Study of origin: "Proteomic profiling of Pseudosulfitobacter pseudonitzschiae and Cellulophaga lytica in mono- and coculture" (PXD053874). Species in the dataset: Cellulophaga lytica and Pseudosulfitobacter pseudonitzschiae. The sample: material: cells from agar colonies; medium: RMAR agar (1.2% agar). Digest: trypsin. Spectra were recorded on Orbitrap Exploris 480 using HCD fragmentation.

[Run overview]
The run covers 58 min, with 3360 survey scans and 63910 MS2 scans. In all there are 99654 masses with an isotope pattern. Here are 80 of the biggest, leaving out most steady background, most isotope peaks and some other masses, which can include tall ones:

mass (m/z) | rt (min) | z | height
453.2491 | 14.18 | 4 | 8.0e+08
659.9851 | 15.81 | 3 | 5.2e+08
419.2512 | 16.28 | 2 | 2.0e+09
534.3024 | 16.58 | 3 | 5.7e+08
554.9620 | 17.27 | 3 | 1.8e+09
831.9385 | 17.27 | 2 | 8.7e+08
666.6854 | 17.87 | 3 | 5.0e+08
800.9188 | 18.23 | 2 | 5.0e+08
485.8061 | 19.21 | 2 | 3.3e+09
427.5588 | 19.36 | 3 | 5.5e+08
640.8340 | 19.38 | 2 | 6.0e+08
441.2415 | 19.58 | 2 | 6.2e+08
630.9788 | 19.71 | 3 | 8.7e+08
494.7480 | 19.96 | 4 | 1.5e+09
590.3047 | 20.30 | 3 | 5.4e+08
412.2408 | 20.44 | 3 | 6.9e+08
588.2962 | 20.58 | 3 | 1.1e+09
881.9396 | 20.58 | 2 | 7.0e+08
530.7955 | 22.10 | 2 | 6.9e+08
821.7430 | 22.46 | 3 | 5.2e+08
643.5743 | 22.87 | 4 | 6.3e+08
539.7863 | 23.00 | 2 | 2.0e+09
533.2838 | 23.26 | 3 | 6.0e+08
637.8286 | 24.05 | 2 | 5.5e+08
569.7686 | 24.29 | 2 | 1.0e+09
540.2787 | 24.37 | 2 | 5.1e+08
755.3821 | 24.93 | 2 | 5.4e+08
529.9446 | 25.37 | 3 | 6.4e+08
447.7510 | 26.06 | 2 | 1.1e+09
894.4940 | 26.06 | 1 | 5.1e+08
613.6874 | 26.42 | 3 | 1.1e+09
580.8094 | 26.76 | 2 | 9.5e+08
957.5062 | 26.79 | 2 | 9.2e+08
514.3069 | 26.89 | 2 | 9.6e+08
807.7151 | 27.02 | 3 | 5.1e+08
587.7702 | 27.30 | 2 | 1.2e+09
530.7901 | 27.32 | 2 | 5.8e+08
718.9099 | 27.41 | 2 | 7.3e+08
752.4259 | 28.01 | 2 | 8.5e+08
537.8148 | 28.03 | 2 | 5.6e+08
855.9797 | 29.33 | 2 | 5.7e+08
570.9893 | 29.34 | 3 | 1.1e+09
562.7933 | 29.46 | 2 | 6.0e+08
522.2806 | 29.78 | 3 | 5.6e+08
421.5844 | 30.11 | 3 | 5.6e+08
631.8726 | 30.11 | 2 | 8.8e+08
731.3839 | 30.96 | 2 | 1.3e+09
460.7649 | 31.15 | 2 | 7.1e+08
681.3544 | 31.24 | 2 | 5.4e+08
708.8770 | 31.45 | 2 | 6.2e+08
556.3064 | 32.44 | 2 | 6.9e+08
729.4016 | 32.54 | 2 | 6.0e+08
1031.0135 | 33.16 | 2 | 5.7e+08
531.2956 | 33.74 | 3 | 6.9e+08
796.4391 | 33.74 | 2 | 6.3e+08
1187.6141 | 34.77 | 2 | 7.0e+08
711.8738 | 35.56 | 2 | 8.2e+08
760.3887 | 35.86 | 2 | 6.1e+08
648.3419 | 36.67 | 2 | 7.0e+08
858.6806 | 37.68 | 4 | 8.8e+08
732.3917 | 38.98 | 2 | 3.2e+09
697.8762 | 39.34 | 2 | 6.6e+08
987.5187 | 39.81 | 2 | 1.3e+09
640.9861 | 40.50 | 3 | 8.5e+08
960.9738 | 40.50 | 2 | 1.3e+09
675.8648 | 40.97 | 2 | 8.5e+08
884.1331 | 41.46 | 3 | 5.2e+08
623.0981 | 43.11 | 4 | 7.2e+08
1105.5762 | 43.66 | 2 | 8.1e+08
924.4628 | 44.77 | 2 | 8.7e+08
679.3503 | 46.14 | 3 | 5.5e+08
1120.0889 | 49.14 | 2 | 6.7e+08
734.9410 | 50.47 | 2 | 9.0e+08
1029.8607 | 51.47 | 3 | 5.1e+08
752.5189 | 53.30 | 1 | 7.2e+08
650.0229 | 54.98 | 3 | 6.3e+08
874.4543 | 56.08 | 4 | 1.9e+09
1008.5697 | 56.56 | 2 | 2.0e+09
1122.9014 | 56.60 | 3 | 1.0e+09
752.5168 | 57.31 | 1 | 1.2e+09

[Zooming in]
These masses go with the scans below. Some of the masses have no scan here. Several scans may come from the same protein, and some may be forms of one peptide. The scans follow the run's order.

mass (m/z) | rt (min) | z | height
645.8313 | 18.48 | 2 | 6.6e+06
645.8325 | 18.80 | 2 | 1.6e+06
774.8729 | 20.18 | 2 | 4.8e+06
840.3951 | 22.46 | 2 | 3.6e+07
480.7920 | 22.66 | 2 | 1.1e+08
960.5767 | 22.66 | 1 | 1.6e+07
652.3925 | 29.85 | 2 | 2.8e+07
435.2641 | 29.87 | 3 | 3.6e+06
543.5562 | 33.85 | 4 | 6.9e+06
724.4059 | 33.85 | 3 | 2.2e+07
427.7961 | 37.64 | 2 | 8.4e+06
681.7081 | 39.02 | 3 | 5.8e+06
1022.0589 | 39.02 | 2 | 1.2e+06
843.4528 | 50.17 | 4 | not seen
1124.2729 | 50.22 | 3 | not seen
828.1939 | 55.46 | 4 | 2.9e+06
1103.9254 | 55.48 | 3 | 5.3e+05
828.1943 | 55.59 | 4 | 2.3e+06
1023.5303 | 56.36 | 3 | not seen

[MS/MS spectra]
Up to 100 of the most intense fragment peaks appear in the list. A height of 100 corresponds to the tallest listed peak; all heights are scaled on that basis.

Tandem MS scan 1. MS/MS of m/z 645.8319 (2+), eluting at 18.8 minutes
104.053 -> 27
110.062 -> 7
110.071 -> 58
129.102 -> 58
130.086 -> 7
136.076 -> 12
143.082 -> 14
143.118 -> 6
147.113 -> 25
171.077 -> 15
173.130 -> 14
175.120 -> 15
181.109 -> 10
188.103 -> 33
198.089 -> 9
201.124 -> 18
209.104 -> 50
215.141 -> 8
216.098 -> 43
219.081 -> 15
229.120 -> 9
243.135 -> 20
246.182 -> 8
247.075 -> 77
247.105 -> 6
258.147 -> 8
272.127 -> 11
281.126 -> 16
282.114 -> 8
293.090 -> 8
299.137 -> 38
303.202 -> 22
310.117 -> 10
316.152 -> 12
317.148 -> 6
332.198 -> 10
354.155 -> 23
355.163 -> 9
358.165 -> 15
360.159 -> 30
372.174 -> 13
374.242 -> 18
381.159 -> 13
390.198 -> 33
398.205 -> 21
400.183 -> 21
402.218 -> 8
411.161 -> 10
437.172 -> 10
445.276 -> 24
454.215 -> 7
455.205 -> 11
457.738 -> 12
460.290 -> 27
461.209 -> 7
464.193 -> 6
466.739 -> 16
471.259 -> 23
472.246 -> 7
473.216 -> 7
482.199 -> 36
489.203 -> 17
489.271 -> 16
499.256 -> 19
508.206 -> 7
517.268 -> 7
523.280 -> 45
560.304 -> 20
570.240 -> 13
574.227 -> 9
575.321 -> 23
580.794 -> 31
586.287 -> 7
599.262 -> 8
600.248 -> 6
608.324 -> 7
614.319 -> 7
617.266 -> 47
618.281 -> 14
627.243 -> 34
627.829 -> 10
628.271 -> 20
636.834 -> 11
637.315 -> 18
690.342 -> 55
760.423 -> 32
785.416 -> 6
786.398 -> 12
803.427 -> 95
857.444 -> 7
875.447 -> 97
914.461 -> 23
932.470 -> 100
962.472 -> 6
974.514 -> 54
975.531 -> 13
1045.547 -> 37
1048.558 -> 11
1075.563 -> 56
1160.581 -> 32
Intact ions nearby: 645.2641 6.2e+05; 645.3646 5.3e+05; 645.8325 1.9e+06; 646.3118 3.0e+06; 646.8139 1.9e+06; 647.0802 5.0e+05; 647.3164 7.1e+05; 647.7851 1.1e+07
Peptide candidates:
1. NTTVDISAVNEK: firm
Fragment ions:
- 129.102: y1-H2O
- 130.086: y1-NH3
- 147.113: y1
- 188.103: a2
- 198.089: b2-H2O
- 216.098: b2
- 258.147: y2-H2O
- 299.137: b3-H2O
- 316.152: int(TVD)
- 317.148: b3
- 390.198: y3
- 398.205: b4-H2O
- 471.259: y4-H2O
- 472.246: y4-NH3
- 489.271: y4
- 560.304: y5
- 637.315: precursor-NH3++
- 760.423: y7
- 857.444: y8-H2O
- 875.447: y8
- 974.514: y9
- 1075.563: y10

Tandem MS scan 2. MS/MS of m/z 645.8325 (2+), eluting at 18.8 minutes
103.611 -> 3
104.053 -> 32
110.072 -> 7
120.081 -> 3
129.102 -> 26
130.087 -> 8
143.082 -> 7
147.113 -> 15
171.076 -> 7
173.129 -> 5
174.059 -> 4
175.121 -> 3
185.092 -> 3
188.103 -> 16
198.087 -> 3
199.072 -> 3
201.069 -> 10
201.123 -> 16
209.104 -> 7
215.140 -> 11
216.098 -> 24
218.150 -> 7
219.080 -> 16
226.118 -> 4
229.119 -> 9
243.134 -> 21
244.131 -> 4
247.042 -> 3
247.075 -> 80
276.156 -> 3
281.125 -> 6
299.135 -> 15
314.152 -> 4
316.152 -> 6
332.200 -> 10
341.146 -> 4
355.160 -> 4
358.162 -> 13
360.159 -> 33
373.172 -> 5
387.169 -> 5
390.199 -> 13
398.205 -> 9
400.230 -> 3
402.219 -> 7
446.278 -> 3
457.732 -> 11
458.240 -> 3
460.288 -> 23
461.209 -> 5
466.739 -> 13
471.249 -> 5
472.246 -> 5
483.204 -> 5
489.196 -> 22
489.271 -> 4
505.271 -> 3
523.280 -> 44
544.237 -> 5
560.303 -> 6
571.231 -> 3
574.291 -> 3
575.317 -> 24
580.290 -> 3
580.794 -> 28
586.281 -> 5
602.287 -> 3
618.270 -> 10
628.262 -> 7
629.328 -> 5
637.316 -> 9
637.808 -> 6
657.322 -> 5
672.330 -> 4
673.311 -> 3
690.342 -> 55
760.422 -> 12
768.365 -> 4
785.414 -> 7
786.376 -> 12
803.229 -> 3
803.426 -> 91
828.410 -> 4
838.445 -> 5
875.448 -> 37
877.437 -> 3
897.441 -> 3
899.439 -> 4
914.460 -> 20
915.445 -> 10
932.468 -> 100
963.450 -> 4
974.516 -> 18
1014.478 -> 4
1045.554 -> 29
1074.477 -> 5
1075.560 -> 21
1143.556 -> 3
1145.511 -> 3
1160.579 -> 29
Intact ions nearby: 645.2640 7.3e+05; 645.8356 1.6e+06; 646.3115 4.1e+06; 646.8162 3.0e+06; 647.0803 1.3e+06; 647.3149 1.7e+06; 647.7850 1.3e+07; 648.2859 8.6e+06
The same precursor as scan 1 and at about the same time. The peaks in common include that scan's y1, y3, y4, y5, y7, y8, y9 and y10.
Peptide candidates:
1. NTTVDISAVNEK: firm
Fragment ions:
- 129.102: y1-H2O
- 130.087: y1-NH3
- 147.113: y1
- 188.103: a2
- 198.087: b2-H2O
- 199.072: b2-NH3
- 216.098: b2
- 276.156: y2
- 299.135: b3-H2O
- 373.172: y3-NH3
- 390.199: y3
- 398.205: b4-H2O
- 489.271: y4
- 560.303: y5
- 580.290: y11-NH3++
- 629.328: y6-H2O
- 637.316: precursor-NH3++
- 760.422: y7
- 875.448: y8
- 974.516: y9
- 1075.560: y10

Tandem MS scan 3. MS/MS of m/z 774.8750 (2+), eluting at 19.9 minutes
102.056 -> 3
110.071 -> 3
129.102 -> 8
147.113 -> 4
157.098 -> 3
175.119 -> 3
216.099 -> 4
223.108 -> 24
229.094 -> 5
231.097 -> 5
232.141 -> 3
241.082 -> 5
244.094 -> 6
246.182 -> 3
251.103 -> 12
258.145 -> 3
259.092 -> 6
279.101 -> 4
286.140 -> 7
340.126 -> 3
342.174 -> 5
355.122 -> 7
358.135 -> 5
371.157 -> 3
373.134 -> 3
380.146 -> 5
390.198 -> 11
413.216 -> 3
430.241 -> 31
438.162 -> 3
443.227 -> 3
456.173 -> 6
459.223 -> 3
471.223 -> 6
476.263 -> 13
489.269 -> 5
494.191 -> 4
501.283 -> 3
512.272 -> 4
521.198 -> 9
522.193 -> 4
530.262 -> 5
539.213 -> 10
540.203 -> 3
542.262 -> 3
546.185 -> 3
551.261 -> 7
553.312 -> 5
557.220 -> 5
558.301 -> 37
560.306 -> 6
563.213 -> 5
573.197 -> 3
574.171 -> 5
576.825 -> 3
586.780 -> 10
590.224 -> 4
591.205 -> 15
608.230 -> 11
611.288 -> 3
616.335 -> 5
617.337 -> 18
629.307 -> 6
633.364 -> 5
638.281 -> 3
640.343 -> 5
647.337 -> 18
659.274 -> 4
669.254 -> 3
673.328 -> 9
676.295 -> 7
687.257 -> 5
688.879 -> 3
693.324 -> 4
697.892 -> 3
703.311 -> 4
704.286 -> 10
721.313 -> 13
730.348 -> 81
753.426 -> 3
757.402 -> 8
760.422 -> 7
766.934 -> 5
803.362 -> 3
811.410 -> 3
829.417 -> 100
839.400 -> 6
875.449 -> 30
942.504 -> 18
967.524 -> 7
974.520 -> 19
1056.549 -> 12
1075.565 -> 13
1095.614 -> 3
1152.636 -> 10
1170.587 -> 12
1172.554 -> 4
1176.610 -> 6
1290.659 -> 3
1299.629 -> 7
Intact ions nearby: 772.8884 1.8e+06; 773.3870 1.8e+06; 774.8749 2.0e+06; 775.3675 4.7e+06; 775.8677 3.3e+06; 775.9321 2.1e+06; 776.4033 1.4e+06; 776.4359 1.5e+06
Relative to scan 2, the neutral mass is about 258.09 Da heavier. The peaks in common include scan 2's y1, y3, y4, y5, y7, y8, y9 and y10.
Peptide candidates:
1. EENTTVDISAVNEK: firm
Fragment ions:
- 102.056: a1
- 129.102: y1-H2O
- 147.113: y1
- 231.097: a2
- 241.082: b2-H2O
- 258.145: y2-H2O
- 259.092: b2
- 355.122: b3-H2O
- 373.134: b3
- 390.198: y3
- 456.173: b4-H2O
- 489.269: y4
- 557.220: b5-H2O
- 560.306: y5
- 647.337: y6
- 760.422: y7
- 875.449: y8
- 974.520: y9
- 1075.565: y10
- 1176.610: y11
- 1290.659: y12
Likely also present: SYENNIVGDGAPTGR, 2+, precursor 775.37. Ions: y1 175.119, y2 232.141, b2 251.103, b3 380.146, y4 430.241, b4 494.191, y5 501.283, y6 558.301, b5 608.230, y7 673.328, b6 721.313, y8 730.348, y9 829.417, y10 942.504, y11 1056.549, y12 1170.587, y13 1299.629

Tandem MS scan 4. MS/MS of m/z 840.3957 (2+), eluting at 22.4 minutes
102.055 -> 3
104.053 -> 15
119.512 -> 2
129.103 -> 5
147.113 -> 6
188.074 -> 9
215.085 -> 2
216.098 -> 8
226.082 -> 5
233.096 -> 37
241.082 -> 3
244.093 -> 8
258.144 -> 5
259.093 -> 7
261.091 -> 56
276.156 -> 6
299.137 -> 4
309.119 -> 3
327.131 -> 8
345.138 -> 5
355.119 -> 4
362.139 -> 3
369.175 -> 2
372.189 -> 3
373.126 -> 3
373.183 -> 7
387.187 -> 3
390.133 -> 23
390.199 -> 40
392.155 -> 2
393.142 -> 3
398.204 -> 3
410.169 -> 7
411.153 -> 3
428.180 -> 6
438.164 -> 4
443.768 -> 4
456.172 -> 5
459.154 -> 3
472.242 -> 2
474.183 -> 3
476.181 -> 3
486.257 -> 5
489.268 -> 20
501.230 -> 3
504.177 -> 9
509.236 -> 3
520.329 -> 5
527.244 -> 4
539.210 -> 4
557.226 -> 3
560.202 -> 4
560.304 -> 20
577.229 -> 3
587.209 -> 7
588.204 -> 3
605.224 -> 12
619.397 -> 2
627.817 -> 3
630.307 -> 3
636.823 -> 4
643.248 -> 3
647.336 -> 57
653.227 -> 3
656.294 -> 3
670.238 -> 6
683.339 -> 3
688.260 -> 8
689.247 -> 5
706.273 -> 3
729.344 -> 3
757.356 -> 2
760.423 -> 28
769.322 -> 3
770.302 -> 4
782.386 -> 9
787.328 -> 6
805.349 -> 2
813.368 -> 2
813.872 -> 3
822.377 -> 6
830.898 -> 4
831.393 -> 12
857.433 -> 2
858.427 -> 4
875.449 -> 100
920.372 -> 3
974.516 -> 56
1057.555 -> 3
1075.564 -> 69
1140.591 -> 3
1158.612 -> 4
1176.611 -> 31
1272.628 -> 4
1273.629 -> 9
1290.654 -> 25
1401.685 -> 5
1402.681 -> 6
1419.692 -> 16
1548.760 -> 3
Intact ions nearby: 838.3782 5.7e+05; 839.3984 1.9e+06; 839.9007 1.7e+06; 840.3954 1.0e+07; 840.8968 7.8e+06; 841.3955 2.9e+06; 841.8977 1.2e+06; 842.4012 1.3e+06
Compared with scan 3, the neutral mass is about 131.04 Da heavier. The peaks in common include that scan's y5, y6, y7, y8, y9, y10, y11 and y12. Shifted by that mass: that scan's b2 to 390.133 (b3 here), b3 to 504.177 (b4 here).
Peptide candidates:
1. MEENTTVDISAVNEK: firm
Fragment ions:
- 102.055: Imm-E
- 104.053: Imm-M
- 129.103: y1-H2O
- 147.113: y1
- 216.098: int(NT)
- 226.082: int(EN-H2O)
- 233.096: a2
- 241.082: int(EE-H2O)
- 244.093: int(EN)
- 258.144: y2-H2O
- 259.093: int(EE)
- 261.091: b2
- 276.156: y2
- 327.131: int(ENT-H2O)
- 345.138: int(ENT)
- 362.139: a3
- 372.189: y3-H2O
- 387.187: int(DISA)
- 390.133: b3
- 390.199: y3
- 472.242: y4-NH3
- 474.183: int(EENT)
- 476.181: a4
- 489.268: y4
- 504.177: b4
- 560.304: y5
- 577.229: a5
- 587.209: b5-H2O
- 605.224: b5
- 630.307: y6-NH3
- 636.823: y12-H2O++
- 647.336: y6
- 688.260: b6-H2O
- 689.247: b6-NH3
- 706.273: b6
- 760.423: y7
- 787.328: b7-H2O
- 831.393: precursor-H2O++
- 857.433: y8-H2O
- 858.427: y8-NH3
- 875.449: y8
- 920.372: b8
- 974.516: y9
- 1057.555: y10-H2O
- 1075.564: y10
- 1176.611: y11
- 1273.629: y12-NH3
- 1290.654: y12
- 1401.685: y13-H2O
- 1402.681: y13-NH3
- 1419.692: y13

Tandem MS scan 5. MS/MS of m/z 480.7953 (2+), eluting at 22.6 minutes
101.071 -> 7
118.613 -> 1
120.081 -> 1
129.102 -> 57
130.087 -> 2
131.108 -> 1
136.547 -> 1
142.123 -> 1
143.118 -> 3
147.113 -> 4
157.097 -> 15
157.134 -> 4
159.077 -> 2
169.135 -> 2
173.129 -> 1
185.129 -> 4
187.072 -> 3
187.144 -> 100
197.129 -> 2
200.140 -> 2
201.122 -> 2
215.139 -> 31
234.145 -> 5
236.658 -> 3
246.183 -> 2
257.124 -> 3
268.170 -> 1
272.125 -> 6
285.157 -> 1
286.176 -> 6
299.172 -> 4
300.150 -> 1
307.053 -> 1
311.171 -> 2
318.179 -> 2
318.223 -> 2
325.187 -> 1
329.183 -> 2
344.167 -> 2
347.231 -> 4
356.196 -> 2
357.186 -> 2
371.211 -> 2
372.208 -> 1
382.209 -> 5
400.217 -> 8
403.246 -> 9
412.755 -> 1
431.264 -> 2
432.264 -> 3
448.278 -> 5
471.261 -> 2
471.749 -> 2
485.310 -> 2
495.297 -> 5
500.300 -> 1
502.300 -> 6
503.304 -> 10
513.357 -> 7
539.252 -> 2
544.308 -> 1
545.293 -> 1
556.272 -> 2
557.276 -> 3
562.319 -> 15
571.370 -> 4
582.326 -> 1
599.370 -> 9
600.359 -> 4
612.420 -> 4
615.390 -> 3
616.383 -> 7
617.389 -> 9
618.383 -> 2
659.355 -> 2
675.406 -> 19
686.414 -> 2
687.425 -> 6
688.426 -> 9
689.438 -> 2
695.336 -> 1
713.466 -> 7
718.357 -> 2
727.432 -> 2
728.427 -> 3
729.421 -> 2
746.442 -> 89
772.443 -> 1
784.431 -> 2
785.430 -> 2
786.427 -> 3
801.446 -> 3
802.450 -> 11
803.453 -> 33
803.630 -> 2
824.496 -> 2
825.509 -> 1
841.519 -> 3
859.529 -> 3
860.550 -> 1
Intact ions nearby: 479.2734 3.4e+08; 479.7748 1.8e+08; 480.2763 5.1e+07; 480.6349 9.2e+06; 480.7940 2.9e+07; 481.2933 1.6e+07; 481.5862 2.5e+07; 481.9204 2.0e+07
Peptide candidates:
1. TLAINTLSK: good
Fragment ions:
- 129.102: y1-H2O
- 130.087: y1-NH3
- 147.113: y1
- 157.134: int(LA-CO)
- 173.129: int(LS-CO)
- 185.129: int(LA)
- 187.144: a2
- 197.129: b2-H2O
- 201.122: int(LS)
- 215.139: b2
- 234.145: y2
- 268.170: b3-H2O
- 286.176: b3
- 299.172: int(AIN)
- 311.171: int(INT-H2O)
- 329.183: int(INT)
- 347.231: y3
- 400.217: int(AINT)
- 448.278: y4
- 495.297: b5-H2O
- 544.308: y5-H2O
- 545.293: y5-NH3
- 562.319: y5
- 675.406: y6
- 727.432: b7
- 728.427: y7-H2O
- 729.421: y7-NH3
- 746.442: y7
- 841.519: y8-H2O
- 859.529: y8
Likely also present: GVDALANAVK, 2+, precursor 479.27. Ions: b2 157.097, y2 246.183, b3 272.125, y4 431.264, y5 502.300, y8 801.446

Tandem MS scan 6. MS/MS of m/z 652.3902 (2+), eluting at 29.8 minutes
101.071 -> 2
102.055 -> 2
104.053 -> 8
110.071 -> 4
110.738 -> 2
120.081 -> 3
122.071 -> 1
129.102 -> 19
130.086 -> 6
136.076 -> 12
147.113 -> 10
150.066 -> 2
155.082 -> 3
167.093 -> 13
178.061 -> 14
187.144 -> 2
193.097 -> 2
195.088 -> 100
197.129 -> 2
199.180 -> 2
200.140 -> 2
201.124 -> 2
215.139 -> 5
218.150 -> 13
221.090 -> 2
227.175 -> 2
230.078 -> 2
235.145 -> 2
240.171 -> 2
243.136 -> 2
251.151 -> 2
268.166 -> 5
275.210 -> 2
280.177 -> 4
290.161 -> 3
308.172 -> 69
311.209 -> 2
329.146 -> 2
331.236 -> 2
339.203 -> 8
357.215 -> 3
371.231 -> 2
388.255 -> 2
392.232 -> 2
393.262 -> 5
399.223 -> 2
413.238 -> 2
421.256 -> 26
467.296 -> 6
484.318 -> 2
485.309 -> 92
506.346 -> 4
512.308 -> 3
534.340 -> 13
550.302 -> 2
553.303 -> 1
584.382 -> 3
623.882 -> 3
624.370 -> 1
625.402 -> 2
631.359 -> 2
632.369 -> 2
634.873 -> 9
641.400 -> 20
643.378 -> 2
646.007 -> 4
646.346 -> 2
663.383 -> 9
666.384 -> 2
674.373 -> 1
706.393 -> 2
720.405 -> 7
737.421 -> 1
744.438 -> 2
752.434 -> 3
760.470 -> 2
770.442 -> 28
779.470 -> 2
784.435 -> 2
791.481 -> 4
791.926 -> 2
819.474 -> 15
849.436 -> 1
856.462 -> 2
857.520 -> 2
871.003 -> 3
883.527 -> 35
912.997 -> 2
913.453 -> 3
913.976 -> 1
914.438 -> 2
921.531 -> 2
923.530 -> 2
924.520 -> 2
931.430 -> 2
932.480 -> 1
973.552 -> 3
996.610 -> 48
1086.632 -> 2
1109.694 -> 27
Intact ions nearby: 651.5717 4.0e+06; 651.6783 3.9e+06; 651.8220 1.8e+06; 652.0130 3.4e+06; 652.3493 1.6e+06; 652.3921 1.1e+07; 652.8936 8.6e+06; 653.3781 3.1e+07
Peptide candidates:
1. GHILLEGVPGLAK: firm
Fragment ions:
- 102.055: Imm-E
- 110.071: Imm-H
- 129.102: y1-H2O
- 130.086: y1-NH3
- 147.113: y1
- 155.082: int(PG)
- 167.093: a2
- 195.088: b2
- 197.129: int(VP)
- 199.180: int(IL-CO)
- 200.140: y2-H2O
- 201.124: y2-NH3
- 215.139: int(LE-CO)
- 218.150: y2
- 227.175: int(IL)
- 243.136: int(LE)
- 251.151: int(HI)
- 268.166: int(PGL)
- 280.177: a3
- 290.161: b3-H2O
- 308.172: b3
- 331.236: y3
- 339.203: int(PGLA)
- 371.231: y4-NH3
- 388.255: y4
- 393.262: a4
- 399.223: int(LEGV)
- 413.238: int(LLEG)
- 421.256: b4
- 485.309: y5
- 506.346: a5
- 534.340: b5
- 584.382: y6
- 623.882: y12++
- 624.370: y7-NH3
- 641.400: y7
- 663.383: b6
- 720.405: b7
- 752.434: y8-H2O
- 770.442: y8
- 791.481: a8
- 819.474: b8
- 883.527: y9
- 973.552: b10
- 996.610: y10
- 1086.632: b11
- 1109.694: y11

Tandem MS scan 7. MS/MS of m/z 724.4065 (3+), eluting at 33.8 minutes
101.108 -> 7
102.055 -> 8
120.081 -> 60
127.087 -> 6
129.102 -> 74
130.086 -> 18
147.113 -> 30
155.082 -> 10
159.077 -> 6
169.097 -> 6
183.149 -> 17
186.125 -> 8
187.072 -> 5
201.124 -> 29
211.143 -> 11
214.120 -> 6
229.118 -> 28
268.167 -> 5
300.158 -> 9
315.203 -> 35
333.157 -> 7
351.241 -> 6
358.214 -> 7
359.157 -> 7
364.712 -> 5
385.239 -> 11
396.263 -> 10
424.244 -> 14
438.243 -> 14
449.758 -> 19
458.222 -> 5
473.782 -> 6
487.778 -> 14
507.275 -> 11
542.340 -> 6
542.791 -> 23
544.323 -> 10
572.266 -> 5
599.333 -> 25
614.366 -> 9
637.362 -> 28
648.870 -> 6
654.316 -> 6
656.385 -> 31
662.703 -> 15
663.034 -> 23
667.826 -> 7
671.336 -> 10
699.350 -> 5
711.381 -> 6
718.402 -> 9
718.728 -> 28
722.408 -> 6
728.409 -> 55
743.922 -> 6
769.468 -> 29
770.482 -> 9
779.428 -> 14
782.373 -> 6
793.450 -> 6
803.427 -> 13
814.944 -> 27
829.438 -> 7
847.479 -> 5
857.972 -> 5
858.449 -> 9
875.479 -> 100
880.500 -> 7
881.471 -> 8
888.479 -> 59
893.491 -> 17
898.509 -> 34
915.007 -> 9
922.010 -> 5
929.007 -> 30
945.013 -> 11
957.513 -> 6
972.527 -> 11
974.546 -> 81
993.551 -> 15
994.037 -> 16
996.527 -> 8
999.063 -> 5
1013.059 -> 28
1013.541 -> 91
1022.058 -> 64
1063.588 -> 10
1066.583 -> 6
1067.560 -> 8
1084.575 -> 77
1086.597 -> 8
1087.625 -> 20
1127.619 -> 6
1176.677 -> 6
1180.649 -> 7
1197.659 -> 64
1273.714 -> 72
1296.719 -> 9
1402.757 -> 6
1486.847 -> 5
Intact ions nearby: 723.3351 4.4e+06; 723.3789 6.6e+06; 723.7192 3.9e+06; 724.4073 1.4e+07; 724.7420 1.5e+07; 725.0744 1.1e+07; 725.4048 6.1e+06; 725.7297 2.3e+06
Peptide candidates:
1. KGPIFANFVLADEINRAPAK: firm
Fragment ions:
- 101.108: a1
- 102.055: Imm-E
- 120.081: Imm-F
- 127.087: int(GP-CO)
- 129.102: y1-H2O
- 130.086: y1-NH3
- 147.113: y1
- 155.082: int(GP)
- 159.077: int(AD-CO)
- 169.097: b2-NH3
- 183.149: int(PI-CO)
- 186.125: b2
- 187.072: int(AD)
- 201.124: y2-NH3
- 211.143: int(PI)
- 268.167: int(GPI)
- 300.158: int(LAD)
- 315.203: y3
- 333.157: int(FAN)
- 358.214: int(PIF)
- 364.712: b7++
- 385.239: y7++
- 396.263: b4
- 438.243: b8++
- 449.758: y8++
- 487.778: b9++
- 507.275: y9++
- 542.340: y5
- 542.791: y10++
- 544.323: b10++
- 599.333: y11++
- 614.366: b6
- 637.362: b12++
- 648.870: y12++
- 656.385: y6
- 662.703: y18+++
- 663.034: y18+++ 13C
- 711.381: b7-NH3
- 718.402: precursor-H2O+++
- 718.728: precursor-NH3+++
- 722.408: y13++
- 728.409: b7
- 769.468: y7
- 779.428: y14++
- 814.944: y15++
- 847.479: a8
- 858.449: b8-NH3
- 875.479: b8
- 880.500: y8-H2O
- 881.471: y8-NH3
- 888.479: y16++
- 893.491: b16++
- 898.509: y8
- 929.007: b17++
- 945.013: y17++
- 957.513: b9-NH3
- 974.546: b9
- 993.551: y18++
- 996.527: y9-NH3
- 1013.059: b19++
- 1013.541: y9
- 1022.058: y19++
- 1066.583: y10-H2O
- 1067.560: y10-NH3
- 1084.575: y10
- 1087.625: b10
- 1180.649: y11-NH3
- 1197.659: y11
- 1273.714: b12
- 1296.719: y12
- 1402.757: b13

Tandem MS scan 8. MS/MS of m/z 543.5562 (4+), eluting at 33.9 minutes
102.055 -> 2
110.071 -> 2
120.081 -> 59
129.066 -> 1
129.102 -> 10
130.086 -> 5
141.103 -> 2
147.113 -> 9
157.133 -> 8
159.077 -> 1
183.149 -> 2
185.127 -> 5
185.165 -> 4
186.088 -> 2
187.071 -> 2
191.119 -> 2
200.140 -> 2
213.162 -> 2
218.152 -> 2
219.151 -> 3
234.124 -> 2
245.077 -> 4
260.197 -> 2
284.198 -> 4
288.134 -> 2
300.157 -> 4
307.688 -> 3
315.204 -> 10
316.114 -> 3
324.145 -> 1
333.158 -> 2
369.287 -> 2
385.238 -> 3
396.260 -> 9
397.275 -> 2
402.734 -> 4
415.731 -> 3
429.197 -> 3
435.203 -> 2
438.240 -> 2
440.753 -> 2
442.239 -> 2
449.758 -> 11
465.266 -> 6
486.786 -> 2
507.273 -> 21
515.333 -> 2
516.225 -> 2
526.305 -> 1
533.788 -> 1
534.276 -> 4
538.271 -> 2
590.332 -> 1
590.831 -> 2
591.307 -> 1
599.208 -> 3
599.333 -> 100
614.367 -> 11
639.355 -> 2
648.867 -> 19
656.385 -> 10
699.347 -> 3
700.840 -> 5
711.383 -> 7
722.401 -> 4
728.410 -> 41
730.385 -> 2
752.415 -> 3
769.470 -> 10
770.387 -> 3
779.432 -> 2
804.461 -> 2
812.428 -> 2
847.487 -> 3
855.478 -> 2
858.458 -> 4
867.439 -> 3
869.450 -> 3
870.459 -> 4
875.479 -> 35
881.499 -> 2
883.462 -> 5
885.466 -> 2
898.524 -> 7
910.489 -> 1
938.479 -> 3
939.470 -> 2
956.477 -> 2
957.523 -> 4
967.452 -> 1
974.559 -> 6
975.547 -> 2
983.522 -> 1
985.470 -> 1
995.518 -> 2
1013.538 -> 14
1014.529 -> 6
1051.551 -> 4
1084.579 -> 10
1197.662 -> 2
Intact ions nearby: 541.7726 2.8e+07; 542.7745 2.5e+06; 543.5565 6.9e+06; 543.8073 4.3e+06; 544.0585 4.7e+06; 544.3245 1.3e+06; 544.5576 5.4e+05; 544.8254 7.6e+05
Same neutral mass as scan 7, in a different charge state and at about the same time. Recurring here: that scan's y9, y9++, y10, y11, y11++, y12++, y13++ and y14++.
Peptide candidates:
1. KGPIFANFVLADEINRAPAK: firm
Fragment ions:
- 102.055: Imm-E
- 120.081: Imm-F
- 129.102: y1-H2O
- 130.086: y1-NH3
- 147.113: y1
- 157.133: int(LA-CO)
- 159.077: int(AD-CO)
- 185.127: int(LA)
- 185.165: int(VL-CO)
- 186.088: int(AN)
- 187.071: int(AD)
- 200.140: y2-H2O
- 213.162: int(VL)
- 218.152: y2
- 245.077: int(DE)
- 284.198: int(VLA)
- 300.157: int(LAD)
- 307.688: b6++
- 315.204: y3
- 316.114: int(ADE)
- 333.158: int(FAN)
- 385.238: y7++
- 396.260: b4
- 429.197: int(LADE)
- 438.240: b8++
- 440.753: y8-H2O++
- 449.758: y8++
- 507.273: y9++
- 526.305: b5-NH3
- 533.788: y10-H2O++
- 534.276: y10-NH3++
- 590.332: y11-H2O++
- 590.831: y11-H2O++ 13C
- 599.333: y11++
- 614.367: b6
- 639.355: y6-NH3
- 648.867: y12++
- 656.385: y6
- 711.383: b7-NH3
- 722.401: y13++
- 728.410: b7
- 769.470: y7
- 779.432: y14++
- 847.487: a8
- 858.458: b8-NH3
- 875.479: b8
- 957.523: b9-NH3
- 995.518: y9-H2O
- 1013.538: y9
- 1084.579: y10
- 1197.662: y11

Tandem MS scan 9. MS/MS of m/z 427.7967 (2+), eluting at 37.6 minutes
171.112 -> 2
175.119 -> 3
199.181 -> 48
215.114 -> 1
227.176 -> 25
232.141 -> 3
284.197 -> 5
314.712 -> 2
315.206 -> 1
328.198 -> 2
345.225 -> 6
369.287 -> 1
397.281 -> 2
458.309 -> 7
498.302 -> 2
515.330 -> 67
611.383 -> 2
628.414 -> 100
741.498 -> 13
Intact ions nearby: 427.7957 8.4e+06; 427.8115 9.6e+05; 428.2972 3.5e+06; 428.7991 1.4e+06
Peptide candidates:
1. LLIGLLGR: firm
Fragment ions:
- 171.112: int(IG)
- 175.119: y1
- 199.181: a2
- 215.114: y2-NH3
- 227.176: b2
- 232.141: y2
- 284.197: int(LIG)
- 314.712: y6++
- 328.198: y3-NH3
- 345.225: y3
- 369.287: a4
- 397.281: b4
- 458.309: y4
- 498.302: y5-NH3
- 515.330: y5
- 611.383: y6-NH3
- 628.414: y6
- 741.498: y7

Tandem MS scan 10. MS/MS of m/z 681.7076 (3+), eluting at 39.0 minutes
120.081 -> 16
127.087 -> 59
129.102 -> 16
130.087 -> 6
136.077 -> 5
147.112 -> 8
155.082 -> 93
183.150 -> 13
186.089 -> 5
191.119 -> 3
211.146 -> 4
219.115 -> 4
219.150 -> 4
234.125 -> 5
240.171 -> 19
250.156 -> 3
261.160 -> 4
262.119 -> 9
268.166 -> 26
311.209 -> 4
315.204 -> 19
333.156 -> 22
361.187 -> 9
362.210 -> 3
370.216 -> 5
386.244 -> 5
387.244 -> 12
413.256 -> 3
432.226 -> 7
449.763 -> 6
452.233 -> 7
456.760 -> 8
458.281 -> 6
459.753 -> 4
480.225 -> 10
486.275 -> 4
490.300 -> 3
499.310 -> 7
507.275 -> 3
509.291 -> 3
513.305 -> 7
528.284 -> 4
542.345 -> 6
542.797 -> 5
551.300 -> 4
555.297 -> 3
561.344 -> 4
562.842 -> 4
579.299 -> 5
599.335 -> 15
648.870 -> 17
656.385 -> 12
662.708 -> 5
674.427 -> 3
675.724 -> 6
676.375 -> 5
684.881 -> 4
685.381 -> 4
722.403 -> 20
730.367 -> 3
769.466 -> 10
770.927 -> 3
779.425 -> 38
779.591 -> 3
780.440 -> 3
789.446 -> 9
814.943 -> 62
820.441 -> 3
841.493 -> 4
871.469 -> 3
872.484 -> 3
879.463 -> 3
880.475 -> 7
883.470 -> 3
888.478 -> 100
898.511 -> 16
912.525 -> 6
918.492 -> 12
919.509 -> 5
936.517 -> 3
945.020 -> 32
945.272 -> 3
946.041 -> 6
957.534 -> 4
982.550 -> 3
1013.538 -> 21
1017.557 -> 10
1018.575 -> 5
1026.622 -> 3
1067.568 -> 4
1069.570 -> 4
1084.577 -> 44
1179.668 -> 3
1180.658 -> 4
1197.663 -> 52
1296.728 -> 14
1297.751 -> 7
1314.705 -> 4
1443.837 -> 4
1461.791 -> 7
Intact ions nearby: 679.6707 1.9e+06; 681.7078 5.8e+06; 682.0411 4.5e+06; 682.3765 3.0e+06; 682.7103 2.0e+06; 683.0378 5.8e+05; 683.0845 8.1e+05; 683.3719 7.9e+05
Against scan 8, this peptide measures about 128.09 Da lighter. Shared peaks include that scan's y9, y9++, y10, y11, y11++, y12++, y13++ and y14++. Moved by the same mass: scan 8's b4 to 268.166 (b3 here), b6 to 486.275 (b5 here).
Peptide candidates:
1. GPIFANFVLADEINRAPAK: firm
Fragment ions:
- 120.081: Imm-F
- 127.087: a2
- 129.102: y1-H2O
- 130.087: y1-NH3
- 147.112: y1
- 155.082: b2
- 183.150: int(PI-CO)
- 186.089: int(AN)
- 191.119: int(FA-CO)
- 211.146: int(PI)
- 219.115: int(FA)
- 234.125: int(NF-CO)
- 240.171: a3
- 250.156: b3-H2O
- 261.160: int(IF)
- 262.119: int(NF)
- 268.166: b3
- 315.204: y3
- 333.156: int(FAN)
- 361.187: int(NFV)
- 386.244: y4
- 432.226: int(ANFV)
- 449.763: y8++
- 458.281: a5
- 480.225: int(FANF)
- 486.275: b5
- 507.275: y9++
- 542.345: y5
- 542.797: y10++
- 599.335: y11++
- 648.870: y12++
- 656.385: y6
- 722.403: y13++
- 769.466: y7
- 779.425: y14++
- 814.943: y15++
- 820.441: b15-H2O++
- 879.463: y16-H2O++
- 888.478: y16++
- 898.511: y8
- 936.517: y17-NH3++
- 945.020: y17++
- 1013.538: y9
- 1084.577: y10
- 1197.663: y11
- 1296.728: y12

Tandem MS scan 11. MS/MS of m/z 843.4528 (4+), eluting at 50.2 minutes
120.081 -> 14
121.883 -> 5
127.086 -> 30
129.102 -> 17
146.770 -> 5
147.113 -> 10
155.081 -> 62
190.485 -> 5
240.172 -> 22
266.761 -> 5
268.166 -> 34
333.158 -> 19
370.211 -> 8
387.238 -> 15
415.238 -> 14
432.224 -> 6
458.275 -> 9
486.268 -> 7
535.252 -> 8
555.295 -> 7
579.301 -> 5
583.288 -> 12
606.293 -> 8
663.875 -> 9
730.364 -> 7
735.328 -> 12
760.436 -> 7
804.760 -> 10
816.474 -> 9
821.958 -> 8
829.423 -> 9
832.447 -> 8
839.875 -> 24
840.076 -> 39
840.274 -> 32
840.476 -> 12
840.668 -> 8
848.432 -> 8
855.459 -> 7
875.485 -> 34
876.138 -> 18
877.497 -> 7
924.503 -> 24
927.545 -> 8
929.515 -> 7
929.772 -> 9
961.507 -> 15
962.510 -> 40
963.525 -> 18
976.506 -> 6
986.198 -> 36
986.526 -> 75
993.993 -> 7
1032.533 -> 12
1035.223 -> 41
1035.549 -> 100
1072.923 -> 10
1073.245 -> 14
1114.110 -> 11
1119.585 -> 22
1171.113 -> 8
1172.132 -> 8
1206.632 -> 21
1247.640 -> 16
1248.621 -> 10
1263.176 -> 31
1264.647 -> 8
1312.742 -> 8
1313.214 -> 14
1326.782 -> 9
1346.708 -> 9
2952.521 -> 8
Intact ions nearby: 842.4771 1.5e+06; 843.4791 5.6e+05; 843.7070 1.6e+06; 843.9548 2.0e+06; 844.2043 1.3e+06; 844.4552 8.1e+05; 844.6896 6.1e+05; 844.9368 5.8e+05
Relative to scan 10, this peptide measures about 1327.68 Da heavier. Recurring here: scan 10's b2, b3, b5 and y1. Moved by the same mass, divided by the ion's charge: that scan's y9++ to 1171.113 (y21++ here), y10++ to 1206.632 (y22++ here), y11++ to 1263.176 (y23++ here).
Peptide candidates:
1. GPIFANFVLADEINRAPAKVQSALLEAMQEK: firm
Fragment ions:
- 120.081: Imm-F
- 127.086: a2
- 129.102: y1-H2O
- 147.113: y1
- 155.081: b2
- 240.172: a3
- 268.166: b3
- 333.158: int(FAN)
- 387.238: a4
- 415.238: b4
- 432.224: int(ANFV)
- 458.275: a5
- 486.268: b5
- 535.252: y4
- 583.288: b6-NH3
- 606.293: y5
- 730.364: b7-NH3
- 735.328: y6
- 804.760: y22+++
- 821.958: y15++
- 829.423: b15++
- 848.432: y7
- 875.485: y24+++
- 924.503: y25+++
- 961.507: y8
- 962.510: y26+++
- 986.198: y27+++
- 986.526: y27+++ 13C
- 1032.533: y9
- 1035.223: y28+++
- 1035.549: y28+++ 13C
- 1072.923: y29+++
- 1119.585: y10
- 1171.113: y21++
- 1206.632: y22++
- 1247.640: y11
- 1263.176: y23++
- 1346.708: y12

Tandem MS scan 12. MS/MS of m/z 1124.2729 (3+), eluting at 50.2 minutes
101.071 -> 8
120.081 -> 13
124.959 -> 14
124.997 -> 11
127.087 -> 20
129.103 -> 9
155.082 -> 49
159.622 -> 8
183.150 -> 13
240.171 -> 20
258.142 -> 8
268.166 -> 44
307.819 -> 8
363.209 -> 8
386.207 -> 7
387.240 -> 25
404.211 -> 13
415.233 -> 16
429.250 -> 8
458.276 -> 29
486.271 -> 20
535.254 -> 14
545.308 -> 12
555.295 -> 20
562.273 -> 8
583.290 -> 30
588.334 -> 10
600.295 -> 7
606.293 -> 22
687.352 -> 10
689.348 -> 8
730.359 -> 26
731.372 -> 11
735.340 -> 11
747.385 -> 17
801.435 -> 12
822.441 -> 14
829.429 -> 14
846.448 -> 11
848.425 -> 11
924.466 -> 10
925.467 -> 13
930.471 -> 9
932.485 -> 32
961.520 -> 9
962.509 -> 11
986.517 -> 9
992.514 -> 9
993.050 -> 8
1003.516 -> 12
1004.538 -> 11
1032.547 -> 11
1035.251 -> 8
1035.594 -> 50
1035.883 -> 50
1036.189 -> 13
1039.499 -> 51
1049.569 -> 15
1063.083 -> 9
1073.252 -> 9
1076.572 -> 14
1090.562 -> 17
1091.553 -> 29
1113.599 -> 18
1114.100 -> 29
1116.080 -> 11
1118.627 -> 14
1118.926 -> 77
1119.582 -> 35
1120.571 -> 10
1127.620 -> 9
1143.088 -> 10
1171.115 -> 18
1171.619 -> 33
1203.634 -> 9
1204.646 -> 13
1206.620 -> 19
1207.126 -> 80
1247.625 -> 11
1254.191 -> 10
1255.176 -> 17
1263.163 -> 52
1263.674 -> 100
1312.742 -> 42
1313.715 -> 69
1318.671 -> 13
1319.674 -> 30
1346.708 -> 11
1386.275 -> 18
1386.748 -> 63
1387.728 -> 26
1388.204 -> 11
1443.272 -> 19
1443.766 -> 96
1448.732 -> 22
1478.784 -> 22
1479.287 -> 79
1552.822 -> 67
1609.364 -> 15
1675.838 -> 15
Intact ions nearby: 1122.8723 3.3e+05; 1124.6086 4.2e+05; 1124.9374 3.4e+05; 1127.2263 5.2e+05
Same neutral mass as scan 11, at another charge and at about the same time. Shared peaks include that scan's y8, y9, y10, y11, y12, y21++, y22++ and y23++.
Peptide candidates:
1. GPIFANFVLADEINRAPAKVQSALLEAMQEK: firm
Fragment ions:
- 101.071: Imm-Q
- 120.081: Imm-F
- 127.087: a2
- 129.103: y1-H2O
- 155.082: b2
- 240.171: a3
- 258.142: y2-H2O
- 268.166: b3
- 386.207: y3-H2O
- 387.240: a4
- 404.211: y3
- 415.233: b4
- 429.250: int(PIFA)
- 458.276: a5
- 486.271: b5
- 535.254: y4
- 583.290: b6-NH3
- 606.293: y5
- 730.359: b7-NH3
- 735.340: y6
- 747.385: b7
- 829.429: b15++
- 846.448: b8
- 848.425: y7
- 961.520: y8
- 1004.538: b19-NH3++
- 1032.547: y9
- 1113.599: y20++
- 1114.100: y20++ 13C
- 1119.582: y10
- 1171.115: y21++
- 1171.619: y21++ 13C
- 1206.620: y22++
- 1247.625: y11
- 1254.191: y23-H2O++
- 1263.163: y23++
- 1263.674: y23++ 13C
- 1346.708: y12
- 1387.728: b13
- 1443.272: y26++
- 1478.784: y27++

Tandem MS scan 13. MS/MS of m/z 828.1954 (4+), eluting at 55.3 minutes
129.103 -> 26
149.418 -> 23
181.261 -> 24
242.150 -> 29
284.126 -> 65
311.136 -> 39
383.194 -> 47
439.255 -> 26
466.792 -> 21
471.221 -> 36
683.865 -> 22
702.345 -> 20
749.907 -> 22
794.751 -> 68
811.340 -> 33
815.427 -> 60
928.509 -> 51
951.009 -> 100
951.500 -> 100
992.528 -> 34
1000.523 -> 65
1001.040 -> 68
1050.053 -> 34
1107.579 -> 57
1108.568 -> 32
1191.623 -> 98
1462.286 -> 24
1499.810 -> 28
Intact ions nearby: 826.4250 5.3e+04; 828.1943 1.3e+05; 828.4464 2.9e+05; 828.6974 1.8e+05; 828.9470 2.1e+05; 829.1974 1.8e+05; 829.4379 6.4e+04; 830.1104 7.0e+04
Peptide candidates:
1. IQFTPDLLPADVVGTMIYNIKENDFSIKK: good
Fragment ions:
- 129.103: y1-H2O
- 242.150: b2
- 284.126: int(PAD)
- 383.194: int(PADV)
- 439.255: int(PDLL)
- 702.345: b6
- 749.907: y12++
- 794.751: y21+++
- 815.427: b7
- 928.509: b8
- 951.009: y16++
- 1000.523: y17++
- 1050.053: y18++
- 1107.579: y19++
- 1191.623: y21++

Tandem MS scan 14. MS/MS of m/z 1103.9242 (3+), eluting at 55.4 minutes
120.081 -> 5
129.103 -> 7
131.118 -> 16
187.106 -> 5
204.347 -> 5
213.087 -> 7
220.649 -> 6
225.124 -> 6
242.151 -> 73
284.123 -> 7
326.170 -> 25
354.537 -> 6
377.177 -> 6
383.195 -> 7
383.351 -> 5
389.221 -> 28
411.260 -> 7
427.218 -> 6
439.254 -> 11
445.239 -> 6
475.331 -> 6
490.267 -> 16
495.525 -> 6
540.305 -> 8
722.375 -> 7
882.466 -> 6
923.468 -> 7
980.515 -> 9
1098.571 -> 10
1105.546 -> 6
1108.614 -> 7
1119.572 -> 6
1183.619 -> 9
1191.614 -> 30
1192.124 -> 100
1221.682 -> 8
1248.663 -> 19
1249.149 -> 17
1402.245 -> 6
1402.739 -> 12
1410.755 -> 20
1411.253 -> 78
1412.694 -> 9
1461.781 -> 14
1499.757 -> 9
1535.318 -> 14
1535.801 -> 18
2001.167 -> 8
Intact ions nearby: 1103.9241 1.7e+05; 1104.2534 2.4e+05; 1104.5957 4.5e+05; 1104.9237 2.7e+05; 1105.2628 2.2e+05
Peptide candidates:
1. IQFTPDLLPADVVGTMIYNIKENDFSIKK: good
Fragment ions:
- 120.081: Imm-F
- 129.103: y1-H2O
- 225.124: b2-NH3
- 242.151: b2
- 383.195: int(PADV)
- 389.221: b3
- 427.218: int(TPDL)
- 439.254: int(PDLL)
- 475.331: y4
- 490.267: b4
- 980.515: y8
- 1098.571: y19-H2O++
- 1108.614: y9
- 1191.614: y21++
- 1221.682: y10
- 1402.245: y25-NH3++
- 1402.739: y25-NH3++ 13C
- 1410.755: y25++

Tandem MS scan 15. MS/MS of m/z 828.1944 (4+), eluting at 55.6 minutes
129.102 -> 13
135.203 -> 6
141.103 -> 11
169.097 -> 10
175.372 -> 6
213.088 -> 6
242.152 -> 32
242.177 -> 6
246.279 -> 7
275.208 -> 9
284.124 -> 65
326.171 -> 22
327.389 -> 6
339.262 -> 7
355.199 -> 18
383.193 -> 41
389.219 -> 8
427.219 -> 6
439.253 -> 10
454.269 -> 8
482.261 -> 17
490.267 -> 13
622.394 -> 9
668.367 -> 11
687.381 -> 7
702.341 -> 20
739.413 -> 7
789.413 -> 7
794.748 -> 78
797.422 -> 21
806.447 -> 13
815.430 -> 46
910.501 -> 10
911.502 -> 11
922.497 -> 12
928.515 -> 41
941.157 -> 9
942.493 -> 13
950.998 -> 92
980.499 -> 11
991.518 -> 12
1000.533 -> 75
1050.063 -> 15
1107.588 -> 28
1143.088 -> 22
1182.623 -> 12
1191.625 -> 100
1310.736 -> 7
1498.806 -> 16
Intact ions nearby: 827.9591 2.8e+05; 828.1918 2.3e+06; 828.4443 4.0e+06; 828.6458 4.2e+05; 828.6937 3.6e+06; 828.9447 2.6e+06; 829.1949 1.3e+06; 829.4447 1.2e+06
Same neutral mass as scan 14, at another charge and at about the same time. The peaks in common include scan 14's b2, b3, b4, y8 and y21++.
Peptide candidates:
1. IQFTPDLLPADVVGTMIYNIKENDFSIKK: firm
Fragment ions:
- 129.102: y1-H2O
- 141.103: int(PA-CO)
- 169.097: int(PA)
- 213.088: int(PD)
- 242.152: b2
- 275.208: y2
- 284.124: int(PAD)
- 326.171: int(PDL)
- 383.193: int(PADV)
- 389.219: b3
- 427.219: int(TPDL)
- 439.253: int(PDLL)
- 482.261: int(PADVV)
- 490.267: b4
- 622.394: y5
- 668.367: y11++
- 702.341: b6
- 794.748: y21+++
- 797.422: b7-H2O
- 806.447: y13++
- 815.430: b7
- 910.501: b8-H2O
- 911.502: b8-H2O 13C
- 922.497: y15++
- 928.515: b8
- 942.493: y16-NH3++
- 950.998: y16++
- 980.499: y8
- 991.518: y17-H2O++
- 1000.533: y17++
- 1050.063: y18++
- 1107.588: y19++
- 1143.088: y20++
- 1182.623: y21-H2O++
- 1191.625: y21++
- 1498.806: y12

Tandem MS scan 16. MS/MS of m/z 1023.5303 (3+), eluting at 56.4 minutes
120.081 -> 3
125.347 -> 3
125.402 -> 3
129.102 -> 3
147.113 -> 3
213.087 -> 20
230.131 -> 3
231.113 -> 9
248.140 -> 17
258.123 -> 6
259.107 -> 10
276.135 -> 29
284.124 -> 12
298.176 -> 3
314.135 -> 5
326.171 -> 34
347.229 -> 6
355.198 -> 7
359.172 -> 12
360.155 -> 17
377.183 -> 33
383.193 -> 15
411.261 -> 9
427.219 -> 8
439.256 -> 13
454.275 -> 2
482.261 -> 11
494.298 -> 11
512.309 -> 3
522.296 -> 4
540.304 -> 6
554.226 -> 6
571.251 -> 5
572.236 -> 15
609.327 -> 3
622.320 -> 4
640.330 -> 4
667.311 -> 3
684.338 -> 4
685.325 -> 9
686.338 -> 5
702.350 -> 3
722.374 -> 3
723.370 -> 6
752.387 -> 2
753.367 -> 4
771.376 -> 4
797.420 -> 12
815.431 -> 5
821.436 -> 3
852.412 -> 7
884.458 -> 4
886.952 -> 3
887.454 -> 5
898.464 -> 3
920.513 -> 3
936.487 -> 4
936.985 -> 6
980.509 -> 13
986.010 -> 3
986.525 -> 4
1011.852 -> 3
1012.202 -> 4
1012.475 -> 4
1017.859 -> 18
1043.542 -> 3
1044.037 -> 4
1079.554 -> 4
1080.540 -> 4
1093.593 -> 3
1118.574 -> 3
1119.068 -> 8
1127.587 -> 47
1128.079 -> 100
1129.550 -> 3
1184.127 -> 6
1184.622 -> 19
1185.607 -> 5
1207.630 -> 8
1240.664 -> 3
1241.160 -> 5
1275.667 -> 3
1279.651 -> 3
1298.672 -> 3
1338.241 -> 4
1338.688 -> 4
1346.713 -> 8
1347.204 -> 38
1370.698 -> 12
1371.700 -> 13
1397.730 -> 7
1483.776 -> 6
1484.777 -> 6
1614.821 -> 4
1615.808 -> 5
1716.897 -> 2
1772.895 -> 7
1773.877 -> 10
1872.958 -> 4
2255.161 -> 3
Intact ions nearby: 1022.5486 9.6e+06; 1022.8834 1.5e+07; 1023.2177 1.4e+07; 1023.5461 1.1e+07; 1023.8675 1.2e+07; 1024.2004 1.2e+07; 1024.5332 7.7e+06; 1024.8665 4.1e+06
Peptide candidates:
1. QFTPDLLPADVVGTMIYNIKENDFSIK: firm
Fragment ions:
- 120.081: Imm-F
- 129.102: y1-H2O
- 147.113: y1
- 213.087: int(PD)
- 248.140: a2
- 258.123: b2-H2O
- 259.107: b2-NH3
- 276.135: b2
- 284.124: int(PAD)
- 314.135: int(TPD)
- 326.171: int(PDL)
- 347.229: y3
- 359.172: b3-H2O
- 360.155: b3-NH3
- 377.183: b3
- 383.193: int(PADV)
- 427.219: int(TPDL)
- 439.256: int(PDLL)
- 482.261: int(PADVV)
- 494.298: y4
- 571.251: b5-H2O
- 572.236: b5-NH3
- 609.327: y5
- 684.338: b6-H2O
- 685.325: b6-NH3
- 702.350: b6
- 723.370: y6
- 797.420: b7-H2O
- 815.431: b7
- 852.412: y7
- 886.952: y15++
- 887.454: y15++ 13C
- 936.487: y16++
- 936.985: y16++ 13C
- 980.509: y8
- 986.010: y17++
- 1017.859: precursor-NH3+++
- 1043.542: y18++
- 1044.037: y18++ 13C
- 1080.540: b10-H2O
- 1093.593: y9
- 1118.574: y20-H2O++
- 1119.068: y20-NH3++
- 1127.587: y20++
- 1184.127: y21++
- 1207.630: y10
- 1240.664: y22++
- 1241.160: y22++ 13C
- 1279.651: b12-NH3
- 1346.713: y24++
- 1370.698: y11
- 1371.700: y11 13C
- 1483.776: y12
- 1484.777: y12 13C
- 1614.821: y13
- 1772.895: y15

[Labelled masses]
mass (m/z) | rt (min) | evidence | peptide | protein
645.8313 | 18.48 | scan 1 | NTTVDISAVNEK | ATPase associated with various cellular activities AAA_3 (F0RFL9)
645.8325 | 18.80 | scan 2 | NTTVDISAVNEK | ATPase associated with various cellular activities AAA_3 (F0RFL9)
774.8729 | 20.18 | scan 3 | EENTTVDISAVNEK | ATPase associated with various cellular activities AAA_3 (F0RFL9)
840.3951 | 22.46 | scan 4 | MEENTTVDISAVNEK | ATPase associated with various cellular activities AAA_3 (F0RFL9)
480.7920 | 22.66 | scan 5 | TLAINTLSK | ATPase associated with various cellular activities AAA_3 (F0RFL9)
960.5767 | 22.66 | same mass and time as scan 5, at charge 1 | TLAINTLSK | ATPase associated with various cellular activities AAA_3 (F0RFL9)
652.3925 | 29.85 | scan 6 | GHILLEGVPGLAK | ATPase associated with various cellular activities AAA_3 (F0RFL9)
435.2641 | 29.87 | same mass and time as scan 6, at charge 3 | GHILLEGVPGLAK | ATPase associated with various cellular activities AAA_3 (F0RFL9)
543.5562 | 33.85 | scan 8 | KGPIFANFVLADEINRAPAK | ATPase associated with various cellular activities AAA_3 (F0RFL9)
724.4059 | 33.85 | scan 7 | KGPIFANFVLADEINRAPAK | ATPase associated with various cellular activities AAA_3 (F0RFL9)
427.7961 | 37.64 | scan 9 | LLIGLLGR | ATPase associated with various cellular activities AAA_3 (F0RFL9)
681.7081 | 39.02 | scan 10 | GPIFANFVLADEINRAPAK | ATPase associated with various cellular activities AAA_3 (F0RFL9)
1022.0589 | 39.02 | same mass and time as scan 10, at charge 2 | GPIFANFVLADEINRAPAK | ATPase associated with various cellular activities AAA_3 (F0RFL9)
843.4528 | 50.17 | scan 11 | GPIFANFVLADEINRAPAKVQSALLEAMQEK | ATPase associated with various cellular activities AAA_3 (F0RFL9)
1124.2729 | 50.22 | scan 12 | GPIFANFVLADEINRAPAKVQSALLEAMQEK | ATPase associated with various cellular activities AAA_3 (F0RFL9)
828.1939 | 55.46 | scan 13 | IQFTPDLLPADVVGTMIYNIKENDFSIKK | ATPase associated with various cellular activities AAA_3 (F0RFL9)
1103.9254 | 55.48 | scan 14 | IQFTPDLLPADVVGTMIYNIKENDFSIKK | ATPase associated with various cellular activities AAA_3 (F0RFL9)
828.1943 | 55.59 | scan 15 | IQFTPDLLPADVVGTMIYNIKENDFSIKK | ATPase associated with various cellular activities AAA_3 (F0RFL9)
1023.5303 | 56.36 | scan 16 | QFTPDLLPADVVGTMIYNIKENDFSIK | ATPase associated with various cellular activities AAA_3 (F0RFL9)

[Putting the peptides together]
- Scans 1, 2, 3, 4, 5, 6, 7, 8, 9, 10, 11, 12, 13, 14, 15 and 16: 11 peptides of ATPase associated with various cellular activities AAA_3 (Celly_1139, F0RFL9). These scans cover residues 1-15, 44-73 and 82-141 of its 333 residues.